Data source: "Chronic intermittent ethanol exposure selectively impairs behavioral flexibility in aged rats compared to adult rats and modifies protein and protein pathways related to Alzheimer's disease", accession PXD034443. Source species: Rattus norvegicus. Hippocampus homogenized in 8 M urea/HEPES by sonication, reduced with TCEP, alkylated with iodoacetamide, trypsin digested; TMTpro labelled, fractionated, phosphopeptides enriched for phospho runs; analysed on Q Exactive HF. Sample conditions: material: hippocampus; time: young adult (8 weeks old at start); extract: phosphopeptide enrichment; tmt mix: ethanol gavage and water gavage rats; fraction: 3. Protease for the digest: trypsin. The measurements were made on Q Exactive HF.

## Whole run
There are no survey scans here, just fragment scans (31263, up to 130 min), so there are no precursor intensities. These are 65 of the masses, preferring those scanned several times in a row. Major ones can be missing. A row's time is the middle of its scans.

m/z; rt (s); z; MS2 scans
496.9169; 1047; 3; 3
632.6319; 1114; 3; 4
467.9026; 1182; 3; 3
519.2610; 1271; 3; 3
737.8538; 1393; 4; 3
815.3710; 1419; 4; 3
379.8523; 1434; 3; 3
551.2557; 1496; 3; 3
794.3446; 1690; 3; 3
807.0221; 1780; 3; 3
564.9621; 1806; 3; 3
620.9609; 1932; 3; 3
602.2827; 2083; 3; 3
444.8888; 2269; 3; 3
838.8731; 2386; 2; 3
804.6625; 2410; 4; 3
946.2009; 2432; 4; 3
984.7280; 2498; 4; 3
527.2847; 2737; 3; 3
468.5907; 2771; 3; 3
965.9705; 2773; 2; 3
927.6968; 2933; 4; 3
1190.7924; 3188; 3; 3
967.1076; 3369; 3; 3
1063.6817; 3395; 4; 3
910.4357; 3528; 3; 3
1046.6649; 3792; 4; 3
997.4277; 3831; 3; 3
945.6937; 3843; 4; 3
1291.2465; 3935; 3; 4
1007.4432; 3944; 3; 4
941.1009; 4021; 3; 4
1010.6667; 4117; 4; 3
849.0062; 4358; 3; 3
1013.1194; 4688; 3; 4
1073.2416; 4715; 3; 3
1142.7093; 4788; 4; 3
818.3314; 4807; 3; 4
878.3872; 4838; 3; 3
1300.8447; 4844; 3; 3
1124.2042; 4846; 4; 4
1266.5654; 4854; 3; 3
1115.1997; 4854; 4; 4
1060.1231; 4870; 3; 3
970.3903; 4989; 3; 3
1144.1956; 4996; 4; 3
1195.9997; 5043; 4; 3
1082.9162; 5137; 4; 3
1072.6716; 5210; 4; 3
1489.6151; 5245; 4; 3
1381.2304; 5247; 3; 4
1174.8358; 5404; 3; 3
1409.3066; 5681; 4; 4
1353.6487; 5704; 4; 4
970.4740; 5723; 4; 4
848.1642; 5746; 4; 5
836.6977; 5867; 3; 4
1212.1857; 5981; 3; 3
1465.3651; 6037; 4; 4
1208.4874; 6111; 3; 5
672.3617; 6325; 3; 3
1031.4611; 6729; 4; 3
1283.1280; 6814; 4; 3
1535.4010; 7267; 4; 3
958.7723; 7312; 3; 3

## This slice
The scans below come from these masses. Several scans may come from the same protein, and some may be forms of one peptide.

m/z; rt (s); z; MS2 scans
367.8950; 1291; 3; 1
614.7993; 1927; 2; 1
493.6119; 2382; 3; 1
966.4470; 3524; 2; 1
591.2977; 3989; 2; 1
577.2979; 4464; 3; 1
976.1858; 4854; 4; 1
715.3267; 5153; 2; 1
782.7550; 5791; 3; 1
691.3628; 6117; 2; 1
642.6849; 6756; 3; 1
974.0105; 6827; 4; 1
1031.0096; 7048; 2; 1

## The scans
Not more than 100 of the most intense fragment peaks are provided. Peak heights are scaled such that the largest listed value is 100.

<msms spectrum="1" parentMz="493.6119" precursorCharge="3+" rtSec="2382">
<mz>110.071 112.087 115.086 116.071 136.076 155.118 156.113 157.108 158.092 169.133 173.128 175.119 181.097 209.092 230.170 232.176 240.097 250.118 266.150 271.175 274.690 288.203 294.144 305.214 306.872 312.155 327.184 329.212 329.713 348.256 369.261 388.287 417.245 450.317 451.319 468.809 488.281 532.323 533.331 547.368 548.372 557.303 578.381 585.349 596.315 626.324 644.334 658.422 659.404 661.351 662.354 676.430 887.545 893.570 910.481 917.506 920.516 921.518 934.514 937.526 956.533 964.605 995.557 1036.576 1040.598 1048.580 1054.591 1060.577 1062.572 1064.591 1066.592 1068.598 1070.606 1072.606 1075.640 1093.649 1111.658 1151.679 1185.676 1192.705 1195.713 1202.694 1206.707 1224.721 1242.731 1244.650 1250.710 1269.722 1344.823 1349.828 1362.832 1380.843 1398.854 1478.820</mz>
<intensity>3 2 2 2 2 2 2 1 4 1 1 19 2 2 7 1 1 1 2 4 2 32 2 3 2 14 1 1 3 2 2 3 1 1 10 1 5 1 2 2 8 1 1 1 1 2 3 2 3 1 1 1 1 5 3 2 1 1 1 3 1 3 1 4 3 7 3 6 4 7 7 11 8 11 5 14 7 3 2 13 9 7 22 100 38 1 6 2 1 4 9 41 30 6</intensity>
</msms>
Likeliest peptide: [TMTpro]-K[TMTpro]SS[Phospho]AELR
Probability correct: 85%
Other candidates: [TMTpro]-K[TMTpro]S[Phospho]SAELR, 15%
The site of the modification is ambiguous.
Matched peaks (best match):
- Imm-R-NH3, 112.087
- y1-H2O+, 157.108
- y1-NH3+, 158.092
- y1+, 175.119
- y2-NH3+, 271.175
- y2+, 288.203
- cleaved tag, 305.214
- b1++, 369.261
- y3+, 417.245
- y4+, 488.281
- y5-H3PO4+, 557.303
- b5++, 596.315
- y6-H3PO4+, 644.334
- b3-H3PO4+, 893.570
- b4-H3PO4+, 964.605
- b4+, 1062.572
- b5-H3PO4+, 1093.649
- prec+, 1478.820

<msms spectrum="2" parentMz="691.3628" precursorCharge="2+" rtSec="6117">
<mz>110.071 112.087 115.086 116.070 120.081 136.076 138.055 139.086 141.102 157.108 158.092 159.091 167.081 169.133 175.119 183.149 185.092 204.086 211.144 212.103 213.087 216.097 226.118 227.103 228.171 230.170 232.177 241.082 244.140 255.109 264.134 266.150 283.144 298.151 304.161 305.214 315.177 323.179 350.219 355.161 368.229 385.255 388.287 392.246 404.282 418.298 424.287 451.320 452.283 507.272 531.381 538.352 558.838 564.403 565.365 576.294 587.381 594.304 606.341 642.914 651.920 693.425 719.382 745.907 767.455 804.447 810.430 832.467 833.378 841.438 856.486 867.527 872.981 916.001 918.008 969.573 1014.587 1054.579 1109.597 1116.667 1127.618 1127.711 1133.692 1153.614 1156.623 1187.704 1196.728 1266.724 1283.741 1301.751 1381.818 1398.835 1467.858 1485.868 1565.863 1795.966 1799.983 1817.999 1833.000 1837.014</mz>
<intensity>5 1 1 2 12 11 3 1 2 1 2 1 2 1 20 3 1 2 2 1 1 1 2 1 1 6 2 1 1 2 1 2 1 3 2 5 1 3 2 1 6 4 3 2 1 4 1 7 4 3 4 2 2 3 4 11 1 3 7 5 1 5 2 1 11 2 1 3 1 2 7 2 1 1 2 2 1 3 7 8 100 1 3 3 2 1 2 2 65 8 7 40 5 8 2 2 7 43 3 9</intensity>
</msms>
Likeliest peptide: [TMTpro]-FIQYLAS[Phospho]R
Probability correct: 90%
Matched peaks:
- Imm-R-NH3, 112.087
- Imm-F, 120.081
- Imm-Y, 136.076
- y1-H2O+, 157.108
- y1-NH3+, 158.092
- y1+, 175.119
- y2-H3PO4+, 244.140
- y4-NH3++, 255.109
- cleaved tag, 305.214
- y3-H3PO4+, 315.177
- a1+, 424.287
- b1+, 452.283
- b2+, 565.365
- b3+, 693.425
- y6-H3PO4+, 719.382
- y7-H3PO4+, 832.467
- b4+, 856.486
- b5+, 969.573

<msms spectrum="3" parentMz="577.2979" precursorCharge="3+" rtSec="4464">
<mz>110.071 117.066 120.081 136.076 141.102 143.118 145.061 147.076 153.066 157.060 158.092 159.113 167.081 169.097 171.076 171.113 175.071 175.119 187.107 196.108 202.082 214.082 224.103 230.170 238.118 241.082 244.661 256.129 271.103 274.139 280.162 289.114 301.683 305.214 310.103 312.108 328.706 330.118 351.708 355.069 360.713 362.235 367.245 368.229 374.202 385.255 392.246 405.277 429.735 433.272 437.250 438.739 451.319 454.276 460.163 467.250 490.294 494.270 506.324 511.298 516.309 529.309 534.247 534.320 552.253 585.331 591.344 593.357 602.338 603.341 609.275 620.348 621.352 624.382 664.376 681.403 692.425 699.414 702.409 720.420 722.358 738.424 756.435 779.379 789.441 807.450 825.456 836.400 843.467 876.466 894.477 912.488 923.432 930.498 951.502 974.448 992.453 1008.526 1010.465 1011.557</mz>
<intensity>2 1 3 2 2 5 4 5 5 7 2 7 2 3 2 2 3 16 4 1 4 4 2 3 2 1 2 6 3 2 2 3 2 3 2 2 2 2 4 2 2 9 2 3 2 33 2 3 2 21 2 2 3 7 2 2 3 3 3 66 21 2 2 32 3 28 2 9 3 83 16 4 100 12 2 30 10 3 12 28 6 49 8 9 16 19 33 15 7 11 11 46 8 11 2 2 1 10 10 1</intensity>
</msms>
Likeliest peptide: [TMTpro]-GATSVSSGGLGS[Phospho]PLR
Probability correct: 99%
Matched peaks:
- int(SG-CO), 117.066
- int(GL-CO), 143.118
- int(SG), 145.061
- int(SS-CO), 147.076
- int(SS-H2O), 157.060
- y1-NH3+, 158.092
- int(SV-CO), 159.113
- int(SV-H2O), 169.097
- int(GL), 171.113
- int(SS), 175.071
- y1+, 175.119
- int(SV), 187.107
- int(SGG), 202.082
- int(SVS-H2O), 256.129
- int(SVS), 274.139
- int(SSGG), 289.114
- cleaved tag, 305.214
- b1+, 362.235
- y3-H2O+, 367.245
- y3-NH3+, 368.229
- y3+, 385.255
- a2+, 405.277
- b2+, 433.272
- y4-H3PO4+, 454.276
- a3+, 506.324
- y5-H3PO4+, 511.298
- b3-H2O+, 516.309
- y4-H2O+, 534.247
- b3+, 534.320
- y4+, 552.253
- a4+, 593.357
- b4-H2O+, 603.341
- y5+, 609.275
- b4+, 621.352
- y6-H3PO4+, 624.382
- y7-H3PO4+, 681.403
- a5+, 692.425
- b5-H2O+, 702.409
- b5+, 720.420
- y6+, 722.358
- y8-H3PO4+, 738.424
- y7+, 779.379
- b6-H2O+, 789.441
- b6+, 807.450
- y9-H3PO4+, 825.456
- y8+, 836.400
- b7-H2O+, 876.466
- b7+, 894.477
- y10-H3PO4+, 912.488
- y9+, 923.432
- b8+, 951.502
- y10-H2O+, 992.453
- b9+, 1008.526
- y10+, 1010.465
- y11-H3PO4+, 1011.557

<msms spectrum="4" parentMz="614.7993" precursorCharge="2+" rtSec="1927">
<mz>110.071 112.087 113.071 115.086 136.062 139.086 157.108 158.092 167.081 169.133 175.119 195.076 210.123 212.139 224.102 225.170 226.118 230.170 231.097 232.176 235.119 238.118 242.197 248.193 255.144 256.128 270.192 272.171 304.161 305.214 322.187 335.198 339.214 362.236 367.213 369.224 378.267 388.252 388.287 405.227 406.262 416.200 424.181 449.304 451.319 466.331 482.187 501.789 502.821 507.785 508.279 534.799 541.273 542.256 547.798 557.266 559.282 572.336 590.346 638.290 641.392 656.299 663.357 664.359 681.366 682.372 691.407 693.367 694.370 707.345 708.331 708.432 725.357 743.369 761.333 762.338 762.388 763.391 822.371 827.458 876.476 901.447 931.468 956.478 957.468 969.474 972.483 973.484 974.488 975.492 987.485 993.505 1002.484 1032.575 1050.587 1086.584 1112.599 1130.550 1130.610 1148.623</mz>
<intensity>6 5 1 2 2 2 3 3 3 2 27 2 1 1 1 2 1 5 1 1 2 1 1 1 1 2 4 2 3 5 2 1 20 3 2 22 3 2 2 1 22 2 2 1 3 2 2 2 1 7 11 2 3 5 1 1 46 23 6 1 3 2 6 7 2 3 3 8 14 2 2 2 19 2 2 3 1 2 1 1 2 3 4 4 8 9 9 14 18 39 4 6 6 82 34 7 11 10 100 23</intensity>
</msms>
Likeliest peptide: [TMTpro]-TPS[Phospho]PGTER
Probability correct: 75%
Matched peaks:
- Imm-R-NH3, 112.087
- y1-H2O+, 157.108
- y1-NH3+, 158.092
- y1+, 175.119
- int(PGT-H2O), 238.118
- int(PGT), 256.128
- y2+, 304.161
- cleaved tag, 305.214
- a1+, 378.267
- b1+, 406.262
- y5-H2O+, 541.273
- y5-NH3+, 542.256
- y5+, 559.282
- b3-H3PO4+, 572.336
- y7-H3PO4+, 725.357
- b6-H3PO4+, 827.458

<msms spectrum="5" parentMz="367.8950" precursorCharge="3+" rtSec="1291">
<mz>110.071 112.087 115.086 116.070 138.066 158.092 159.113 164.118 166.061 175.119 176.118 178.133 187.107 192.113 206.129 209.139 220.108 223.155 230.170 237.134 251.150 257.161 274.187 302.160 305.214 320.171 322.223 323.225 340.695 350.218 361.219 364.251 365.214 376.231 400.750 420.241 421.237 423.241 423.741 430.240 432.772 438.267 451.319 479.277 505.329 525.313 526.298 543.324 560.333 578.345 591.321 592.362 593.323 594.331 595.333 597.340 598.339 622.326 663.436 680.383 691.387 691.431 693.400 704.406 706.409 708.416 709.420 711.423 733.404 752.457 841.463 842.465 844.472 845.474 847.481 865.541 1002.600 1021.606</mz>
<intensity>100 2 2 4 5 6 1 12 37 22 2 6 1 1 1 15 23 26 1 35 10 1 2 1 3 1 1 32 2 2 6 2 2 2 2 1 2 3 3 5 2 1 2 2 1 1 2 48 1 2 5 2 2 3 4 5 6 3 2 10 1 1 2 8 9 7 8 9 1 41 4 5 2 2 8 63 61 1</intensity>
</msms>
Likeliest peptide: [TMTpro]-LSSVHVR
Probability correct: 45%
Matched peaks:
- Imm-H, 110.071
- Imm-R-NH3, 112.087
- y1-NH3+, 158.092
- y1+, 175.119
- y3++, 206.129
- y2-NH3+, 257.161
- y2+, 274.187
- cleaved tag, 305.214
- b2+, 505.329
- b3+, 592.362
- y5+, 597.340
- a4+, 663.436
- b4+, 691.431

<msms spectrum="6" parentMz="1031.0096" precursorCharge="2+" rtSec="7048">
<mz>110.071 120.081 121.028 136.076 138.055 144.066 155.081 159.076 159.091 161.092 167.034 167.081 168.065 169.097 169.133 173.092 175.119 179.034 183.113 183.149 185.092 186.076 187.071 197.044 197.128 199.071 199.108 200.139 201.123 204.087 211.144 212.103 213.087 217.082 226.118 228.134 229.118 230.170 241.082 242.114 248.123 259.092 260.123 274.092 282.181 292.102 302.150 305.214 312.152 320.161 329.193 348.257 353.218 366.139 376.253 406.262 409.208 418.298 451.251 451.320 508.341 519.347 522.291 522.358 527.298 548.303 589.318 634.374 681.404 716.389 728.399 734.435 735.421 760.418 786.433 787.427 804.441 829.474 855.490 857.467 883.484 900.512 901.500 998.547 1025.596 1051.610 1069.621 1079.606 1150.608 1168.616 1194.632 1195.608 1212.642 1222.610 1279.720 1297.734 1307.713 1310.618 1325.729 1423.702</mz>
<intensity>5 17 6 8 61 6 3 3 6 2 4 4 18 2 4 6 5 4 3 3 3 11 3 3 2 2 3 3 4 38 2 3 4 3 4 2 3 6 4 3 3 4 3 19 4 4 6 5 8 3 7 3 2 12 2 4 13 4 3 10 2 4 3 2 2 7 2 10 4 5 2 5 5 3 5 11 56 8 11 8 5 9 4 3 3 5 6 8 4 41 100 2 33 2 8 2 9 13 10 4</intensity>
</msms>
Likeliest peptide: [TMTpro]-TIDTS[Phospho]PPVDIFATASAA
Probability correct: 99%
Matched peaks:
- Imm-F, 120.081
- y2+, 161.092
- int(TAS-H2O), 242.114
- y3+, 248.123
- int(TAS), 260.123
- int(FAT-H2O), 302.150
- cleaved tag, 305.214
- int(FAT), 320.161
- b1+, 406.262
- int(PPVD), 409.208
- b2+, 519.347
- int(PPVDI), 522.291
- b3+, 634.374
- b4+, 735.421
- b5-H3PO4+, 804.441
- b6-H3PO4+, 901.500
- b7-H3PO4+, 998.547
- b9-H3PO4+, 1212.642
- b9+, 1310.618
- b10-H3PO4+, 1325.729
- b10+, 1423.702

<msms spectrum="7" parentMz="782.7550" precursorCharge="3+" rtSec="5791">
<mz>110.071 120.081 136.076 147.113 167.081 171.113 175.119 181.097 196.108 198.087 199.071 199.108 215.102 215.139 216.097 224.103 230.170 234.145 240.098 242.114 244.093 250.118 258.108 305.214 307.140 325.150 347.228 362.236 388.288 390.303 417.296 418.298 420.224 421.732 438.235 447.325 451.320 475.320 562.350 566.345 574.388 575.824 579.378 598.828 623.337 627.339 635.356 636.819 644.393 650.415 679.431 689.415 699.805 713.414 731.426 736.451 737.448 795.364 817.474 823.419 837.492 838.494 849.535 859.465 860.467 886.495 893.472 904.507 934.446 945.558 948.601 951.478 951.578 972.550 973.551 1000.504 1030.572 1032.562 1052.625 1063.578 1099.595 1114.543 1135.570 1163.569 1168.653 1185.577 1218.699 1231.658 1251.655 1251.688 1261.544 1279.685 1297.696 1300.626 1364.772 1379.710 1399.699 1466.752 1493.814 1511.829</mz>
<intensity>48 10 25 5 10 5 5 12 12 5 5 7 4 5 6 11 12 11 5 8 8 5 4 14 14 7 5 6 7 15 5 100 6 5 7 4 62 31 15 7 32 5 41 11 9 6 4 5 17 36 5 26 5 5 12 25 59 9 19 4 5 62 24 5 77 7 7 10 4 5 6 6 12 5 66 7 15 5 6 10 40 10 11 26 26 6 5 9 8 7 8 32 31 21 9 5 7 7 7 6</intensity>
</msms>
Likeliest peptide: [TMTpro]-IPESELGS[Phospho]PTLTSAQK[TMTpro]
Probability correct: 99%
Matched peaks:
- int(LG), 171.113
- int(PT-H2O), 181.097
- int(PT), 199.108
- int(TL), 215.139
- cleaved tag, 305.214
- a1+, 390.303
- b1+, 418.298
- y1+, 451.320
- y2-NH3+, 562.350
- y2+, 579.378
- b3+, 644.393
- y3+, 650.415
- b4-H2O+, 713.414
- b4+, 731.426
- y4+, 737.448
- y5+, 838.494
- b5+, 860.467
- a6+, 945.558
- y6+, 951.578
- b6+, 973.551
- b7+, 1030.572
- y7+, 1052.625
- b8-H3PO4+, 1099.595
- y9-H3PO4+, 1218.699
- b10-H3PO4+, 1297.696
- b12-H3PO4+, 1511.829

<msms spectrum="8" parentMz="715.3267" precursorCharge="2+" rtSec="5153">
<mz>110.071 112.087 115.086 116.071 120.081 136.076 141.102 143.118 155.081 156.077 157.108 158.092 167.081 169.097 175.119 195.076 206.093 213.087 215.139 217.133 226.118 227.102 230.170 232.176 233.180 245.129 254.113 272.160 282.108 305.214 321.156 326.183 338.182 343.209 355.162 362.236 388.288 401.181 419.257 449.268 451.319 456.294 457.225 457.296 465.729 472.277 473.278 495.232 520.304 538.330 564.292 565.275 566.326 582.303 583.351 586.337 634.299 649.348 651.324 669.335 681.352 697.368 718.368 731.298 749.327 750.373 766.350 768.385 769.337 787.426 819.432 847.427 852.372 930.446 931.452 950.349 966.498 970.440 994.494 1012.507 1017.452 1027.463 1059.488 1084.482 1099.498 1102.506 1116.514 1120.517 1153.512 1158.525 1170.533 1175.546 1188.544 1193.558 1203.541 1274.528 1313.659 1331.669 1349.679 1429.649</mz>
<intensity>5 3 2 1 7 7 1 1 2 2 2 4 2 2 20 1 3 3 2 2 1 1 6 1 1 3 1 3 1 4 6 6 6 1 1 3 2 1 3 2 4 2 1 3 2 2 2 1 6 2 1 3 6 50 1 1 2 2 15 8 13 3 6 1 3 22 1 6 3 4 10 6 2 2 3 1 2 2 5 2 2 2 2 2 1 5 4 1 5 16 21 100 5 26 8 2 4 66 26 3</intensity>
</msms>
Likeliest peptide: [TMTpro]-GGFDS[Phospho]PFYR
Probability correct: 99%
Matched peaks:
- Imm-R-NH3, 112.087
- Imm-F, 120.081
- Imm-Y, 136.076
- y1-H2O+, 157.108
- y1-NH3+, 158.092
- y1+, 175.119
- cleaved tag, 305.214
- y2-NH3+, 321.156
- y2+, 338.182
- b1+, 362.236
- b2+, 419.257
- a3+, 538.330
- y4-H2O+, 564.292
- y4-NH3+, 565.275
- b3+, 566.326
- y4+, 582.303
- y5-H3PO4+, 651.324
- b4+, 681.352
- b5-H3PO4+, 750.373
- y6-H3PO4+, 766.350
- b6-H3PO4+, 847.427
- y8-H3PO4+, 970.440
- b7-H3PO4+, 994.494
- prec+, 1429.649

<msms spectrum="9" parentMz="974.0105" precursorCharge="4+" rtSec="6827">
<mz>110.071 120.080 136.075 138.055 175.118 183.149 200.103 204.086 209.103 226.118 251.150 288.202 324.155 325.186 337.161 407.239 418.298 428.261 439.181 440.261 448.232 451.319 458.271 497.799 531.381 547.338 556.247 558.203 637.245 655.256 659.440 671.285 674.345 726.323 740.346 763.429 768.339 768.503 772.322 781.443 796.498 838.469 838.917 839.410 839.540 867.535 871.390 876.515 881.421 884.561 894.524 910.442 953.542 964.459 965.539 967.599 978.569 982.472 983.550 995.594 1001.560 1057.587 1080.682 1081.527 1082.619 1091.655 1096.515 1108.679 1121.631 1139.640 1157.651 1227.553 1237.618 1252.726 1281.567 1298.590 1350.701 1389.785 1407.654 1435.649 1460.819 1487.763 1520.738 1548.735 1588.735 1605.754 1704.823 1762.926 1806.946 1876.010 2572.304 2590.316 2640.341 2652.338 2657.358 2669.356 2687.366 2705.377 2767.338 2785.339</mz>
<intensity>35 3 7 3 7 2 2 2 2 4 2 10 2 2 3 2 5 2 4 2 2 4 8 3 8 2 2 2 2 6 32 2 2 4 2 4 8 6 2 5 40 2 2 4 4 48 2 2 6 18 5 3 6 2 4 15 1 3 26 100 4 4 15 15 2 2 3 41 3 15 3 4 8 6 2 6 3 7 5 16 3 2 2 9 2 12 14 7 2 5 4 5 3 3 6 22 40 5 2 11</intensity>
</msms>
Likeliest peptide: [TMTpro]-LIQHAQIPPEDSEIITNMAHLGVPIVTDS[Phospho]TLR
Probability correct: 65%
Other candidates: [TMTpro]-LIQHAQIPPEDSEIITNMAHLGVPIVTDST[Phospho]LR, 35%
The site of the modification is ambiguous.
Matched peaks (best match):
- Imm-H, 110.071
- y1+, 175.118
- int(AQ), 200.103
- int(HA), 209.103
- int(HL), 251.150
- y2+, 288.202
- int(PPE), 324.155
- int(QHA), 337.161
- int(HLGV), 407.239
- b1+, 418.298
- int(PPED), 439.181
- y4-H3PO4+, 458.271
- b2+, 531.381
- y4+, 556.247
- int(PEDSE), 558.203
- int(PPEDSE), 655.256
- b3+, 659.440
- int(PEDSEI), 671.285
- y6-H3PO4+, 674.345
- a4+, 768.503
- y6+, 772.322
- b4+, 796.498
- a5+, 839.540
- b5+, 867.535
- y7+, 871.390
- a6+, 967.599
- b6-NH3+, 978.569
- y9-H3PO4+, 983.550
- b6+, 995.594
- a7+, 1080.682
- y9+, 1081.527
- y10-H3PO4+, 1082.619
- b7-NH3+, 1091.655
- b7+, 1108.679
- y11-H3PO4+, 1139.640
- y11+, 1237.618
- y12-H3PO4+, 1252.726
- y12+, 1350.701
- y13-H3PO4+, 1389.785
- y14-H3PO4+, 1460.819
- y13+, 1487.763
- b13+, 1762.926
- y17-H3PO4+, 1806.946
- b14+, 1876.010
- y24-H3PO4+, 2590.316
- y25-H3PO4+, 2687.366
- y25-H2O+, 2767.338
- y25+, 2785.339

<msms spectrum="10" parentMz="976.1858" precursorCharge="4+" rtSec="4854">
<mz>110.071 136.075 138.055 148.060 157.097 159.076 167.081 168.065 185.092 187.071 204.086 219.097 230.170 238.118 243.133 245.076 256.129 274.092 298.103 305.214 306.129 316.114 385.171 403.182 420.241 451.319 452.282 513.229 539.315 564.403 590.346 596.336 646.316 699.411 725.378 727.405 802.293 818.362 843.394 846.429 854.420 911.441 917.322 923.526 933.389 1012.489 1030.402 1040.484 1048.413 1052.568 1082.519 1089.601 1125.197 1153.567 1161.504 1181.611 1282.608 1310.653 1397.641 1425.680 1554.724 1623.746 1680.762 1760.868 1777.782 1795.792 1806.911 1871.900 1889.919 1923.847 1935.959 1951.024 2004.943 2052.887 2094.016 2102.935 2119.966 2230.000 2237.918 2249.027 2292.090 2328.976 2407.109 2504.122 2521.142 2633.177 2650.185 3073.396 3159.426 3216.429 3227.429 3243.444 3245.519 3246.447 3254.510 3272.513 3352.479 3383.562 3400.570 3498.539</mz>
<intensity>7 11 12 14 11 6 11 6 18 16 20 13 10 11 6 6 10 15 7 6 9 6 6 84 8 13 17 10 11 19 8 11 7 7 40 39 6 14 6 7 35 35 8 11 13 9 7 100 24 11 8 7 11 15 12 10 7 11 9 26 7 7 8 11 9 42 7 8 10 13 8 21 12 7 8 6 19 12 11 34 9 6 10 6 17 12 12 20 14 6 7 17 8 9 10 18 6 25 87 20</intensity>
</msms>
Likeliest peptide: [TMTpro]-FSGEEGEIEDDES[Phospho]GTENREEK[TMTpro]DSLQPSAE
Probability correct: 90%
Other candidates: [TMTpro]-FSGEEGEIEDDESGT[Phospho]ENREEK[TMTpro]DSLQPSAE, 10%
The site of the modification is ambiguous.
Matched peaks (best match):
- y1+, 148.060
- y2+, 219.097
- int(PSA-H2O), 238.118
- int(PSA), 256.129
- int(GEE-H2O), 298.103
- cleaved tag, 305.214
- y3+, 306.129
- int(GEE), 316.114
- y4-H2O+, 385.171
- y4+, 403.182
- b1+, 452.282
- y5-H2O+, 513.229
- b2+, 539.315
- b3+, 596.336
- b4+, 725.378
- b5+, 854.420
- b6+, 911.441
- a7+, 1012.489
- b7+, 1040.484
- b8+, 1153.567
- b9+, 1282.608
- b10+, 1397.641
- y13+, 1806.911
- y14+, 1935.959
- y16+, 2094.016
- y18-H3PO4+, 2292.090
- y19-H3PO4+, 2407.109
- b22-H3PO4+, 3073.396
- y28-H3PO4+, 3352.479

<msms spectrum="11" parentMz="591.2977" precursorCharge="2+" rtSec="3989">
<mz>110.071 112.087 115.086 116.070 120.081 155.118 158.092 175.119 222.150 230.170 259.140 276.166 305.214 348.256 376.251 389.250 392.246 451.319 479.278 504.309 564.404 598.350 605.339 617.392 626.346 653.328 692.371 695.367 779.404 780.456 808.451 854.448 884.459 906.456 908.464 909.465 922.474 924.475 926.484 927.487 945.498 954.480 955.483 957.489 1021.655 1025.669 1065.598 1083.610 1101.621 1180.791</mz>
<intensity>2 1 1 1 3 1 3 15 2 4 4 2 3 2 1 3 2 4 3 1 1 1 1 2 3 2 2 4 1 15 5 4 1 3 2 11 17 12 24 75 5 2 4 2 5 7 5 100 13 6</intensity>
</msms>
Likeliest peptide: [TMTpro]-SSFS[Phospho]ITR
Probability correct: 90%
Matched peaks:
- Imm-R-NH3, 112.087
- Imm-F, 120.081
- y1-NH3+, 158.092
- y1+, 175.119
- y2-NH3+, 259.140
- y2+, 276.166
- cleaved tag, 305.214
- y3+, 389.250
- b1+, 392.246
- b2+, 479.278
- a3+, 598.350
- y5-H3PO4+, 605.339
- b3+, 626.346
- y6-H3PO4+, 692.371
- b4-H3PO4+, 695.367
- b5-H3PO4+, 808.451

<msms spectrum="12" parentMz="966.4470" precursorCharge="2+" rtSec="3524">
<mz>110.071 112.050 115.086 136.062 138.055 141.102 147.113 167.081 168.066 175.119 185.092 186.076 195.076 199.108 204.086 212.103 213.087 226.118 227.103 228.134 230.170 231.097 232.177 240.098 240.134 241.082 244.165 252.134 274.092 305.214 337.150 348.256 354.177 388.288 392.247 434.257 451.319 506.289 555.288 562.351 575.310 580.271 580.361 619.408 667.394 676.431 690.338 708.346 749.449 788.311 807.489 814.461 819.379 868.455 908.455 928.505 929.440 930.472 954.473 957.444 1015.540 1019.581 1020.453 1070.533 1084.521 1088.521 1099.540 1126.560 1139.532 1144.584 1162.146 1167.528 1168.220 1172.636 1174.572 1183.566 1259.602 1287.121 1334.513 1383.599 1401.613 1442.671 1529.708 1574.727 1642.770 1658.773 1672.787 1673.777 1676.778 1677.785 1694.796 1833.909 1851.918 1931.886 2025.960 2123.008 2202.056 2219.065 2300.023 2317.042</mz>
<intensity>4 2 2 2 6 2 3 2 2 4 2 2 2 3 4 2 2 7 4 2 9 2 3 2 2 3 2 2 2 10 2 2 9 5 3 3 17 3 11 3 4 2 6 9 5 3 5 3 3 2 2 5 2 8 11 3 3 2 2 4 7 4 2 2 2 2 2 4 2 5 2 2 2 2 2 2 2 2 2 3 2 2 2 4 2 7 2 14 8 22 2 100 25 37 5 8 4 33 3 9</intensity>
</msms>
Likeliest peptide: [TMTpro]-SNS[Phospho]DESNFSEK[TMTpro]
Probability correct: 99%
Matched peaks:
- cleaved tag, 305.214
- b1+, 392.247
- y1+, 451.319
- b2+, 506.289
- y2-H2O+, 562.351
- b3-H3PO4+, 575.310
- y2+, 580.361
- y3+, 667.394
- b4-H3PO4+, 690.338
- b4+, 788.311
- y4+, 814.461
- b5-H3PO4+, 819.379
- y5+, 928.505
- prec-H2O++, 957.444
- y6+, 1015.540
- b7-H3PO4+, 1020.453
- y7-H2O+, 1126.560
- y7+, 1144.584
- b8-H3PO4+, 1167.528
- y8+, 1259.602
- b9-H2O+, 1334.513
- b10-H3PO4+, 1383.599
- y10-H3PO4+, 1442.671
- prec+, 1931.886

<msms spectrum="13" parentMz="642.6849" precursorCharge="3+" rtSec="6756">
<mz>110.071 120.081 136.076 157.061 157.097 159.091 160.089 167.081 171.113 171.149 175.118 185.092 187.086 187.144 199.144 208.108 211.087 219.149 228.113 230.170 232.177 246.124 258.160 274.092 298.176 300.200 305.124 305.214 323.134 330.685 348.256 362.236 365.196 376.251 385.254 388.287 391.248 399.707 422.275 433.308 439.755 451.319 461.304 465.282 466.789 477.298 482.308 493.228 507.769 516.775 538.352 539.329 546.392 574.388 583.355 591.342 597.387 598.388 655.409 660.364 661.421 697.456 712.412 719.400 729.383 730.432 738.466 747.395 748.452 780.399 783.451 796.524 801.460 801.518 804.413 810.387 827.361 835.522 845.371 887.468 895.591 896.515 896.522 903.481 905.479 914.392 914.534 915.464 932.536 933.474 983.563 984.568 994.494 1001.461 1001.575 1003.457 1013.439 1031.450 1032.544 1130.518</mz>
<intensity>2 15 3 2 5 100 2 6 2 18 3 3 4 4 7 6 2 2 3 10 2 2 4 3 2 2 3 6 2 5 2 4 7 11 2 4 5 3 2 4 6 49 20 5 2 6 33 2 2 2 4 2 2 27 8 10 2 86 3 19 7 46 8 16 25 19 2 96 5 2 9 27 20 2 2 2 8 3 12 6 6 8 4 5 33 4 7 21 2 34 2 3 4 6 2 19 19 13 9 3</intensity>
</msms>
Likeliest peptide: [TMTpro]-ATNS[Phospho]SWVVVFK[TMTpro]
Probability correct: 99%
Matched peaks:
- Imm-F, 120.081
- Imm-W, 159.091
- int(VV-CO), 171.149
- int(VV), 199.144
- cleaved tag, 305.214
- a1+, 348.256
- b1+, 376.251
- y1-H2O+, 433.308
- y1+, 451.319
- b2+, 477.298
- b3+, 591.342
- y2+, 598.388
- b4-H3PO4+, 660.364
- y3+, 697.456
- b5-H3PO4+, 747.395
- y4+, 796.524
- b5-H2O+, 827.361
- b5+, 845.371
- y5+, 895.591
- b6-H3PO4+, 933.474
- a6+, 1003.457
- b6-H2O+, 1013.439
- b6+, 1031.450
- b7-H3PO4+, 1032.544
- b7+, 1130.518

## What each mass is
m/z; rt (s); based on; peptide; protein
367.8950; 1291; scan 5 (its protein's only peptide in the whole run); [TMTpro]-LSSVHVR (only a guess); Dnhd1, if the peptide is right (rests on one peptide)
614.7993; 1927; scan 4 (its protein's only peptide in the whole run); [TMTpro]-TPS[Phospho]PGTER (uncertain); Shroom1, if the peptide is right (rests on one peptide)
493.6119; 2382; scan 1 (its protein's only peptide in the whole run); [TMTpro]-K[TMTpro]SS[Phospho]AELR (site uncertain); Map2k5 (rests on one peptide)
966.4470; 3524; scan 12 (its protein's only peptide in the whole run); [TMTpro]-SNS[Phospho]DESNFSEK[TMTpro]; Bcl10 (rests on one peptide)
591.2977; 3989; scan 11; [TMTpro]-SSFS[Phospho]ITR; Thrap3
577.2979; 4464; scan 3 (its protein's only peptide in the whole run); [TMTpro]-GATSVSSGGLGS[Phospho]PLR; Map7d2 (rests on one peptide)
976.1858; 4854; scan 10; [TMTpro]-FSGEEGEIEDDES[Phospho]GTENREEK[TMTpro]DSLQPSAE (site uncertain); Thrap3
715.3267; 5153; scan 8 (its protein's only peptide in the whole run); [TMTpro]-GGFDS[Phospho]PFYR; Tsc1 (rests on one peptide)
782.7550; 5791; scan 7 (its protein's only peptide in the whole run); [TMTpro]-IPESELGS[Phospho]PTLTSAQK[TMTpro]; Tanc2 (rests on one peptide)
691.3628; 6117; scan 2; [TMTpro]-FIQYLAS[Phospho]R; Snap91 (or a close relative)
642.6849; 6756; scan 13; [TMTpro]-ATNS[Phospho]SWVVVFK[TMTpro]; Snap91
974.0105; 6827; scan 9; [TMTpro]-LIQHAQIPPEDSEIITNMAHLGVPIVTDS[Phospho]TLR (site uncertain); Stxbp1
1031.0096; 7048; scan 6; [TMTpro]-TIDTS[Phospho]PPVDIFATASAA; Snap91

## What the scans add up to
- Scans 2, 6 and 13: 3 peptides of Clathrin coat assembly protein AP180 (Snap91, Q05140). These scans cover residues 67-77, 93-100 and 321-337 of its 915 residues. 1 of the peptides could also come from a close relative.
- Scans 10 and 11: 2 peptides of Thyroid hormone receptor-associated protein 3 (Thrap3, Q5M7V8). These scans cover residues 556-562 and 923-951 of its 951 residues.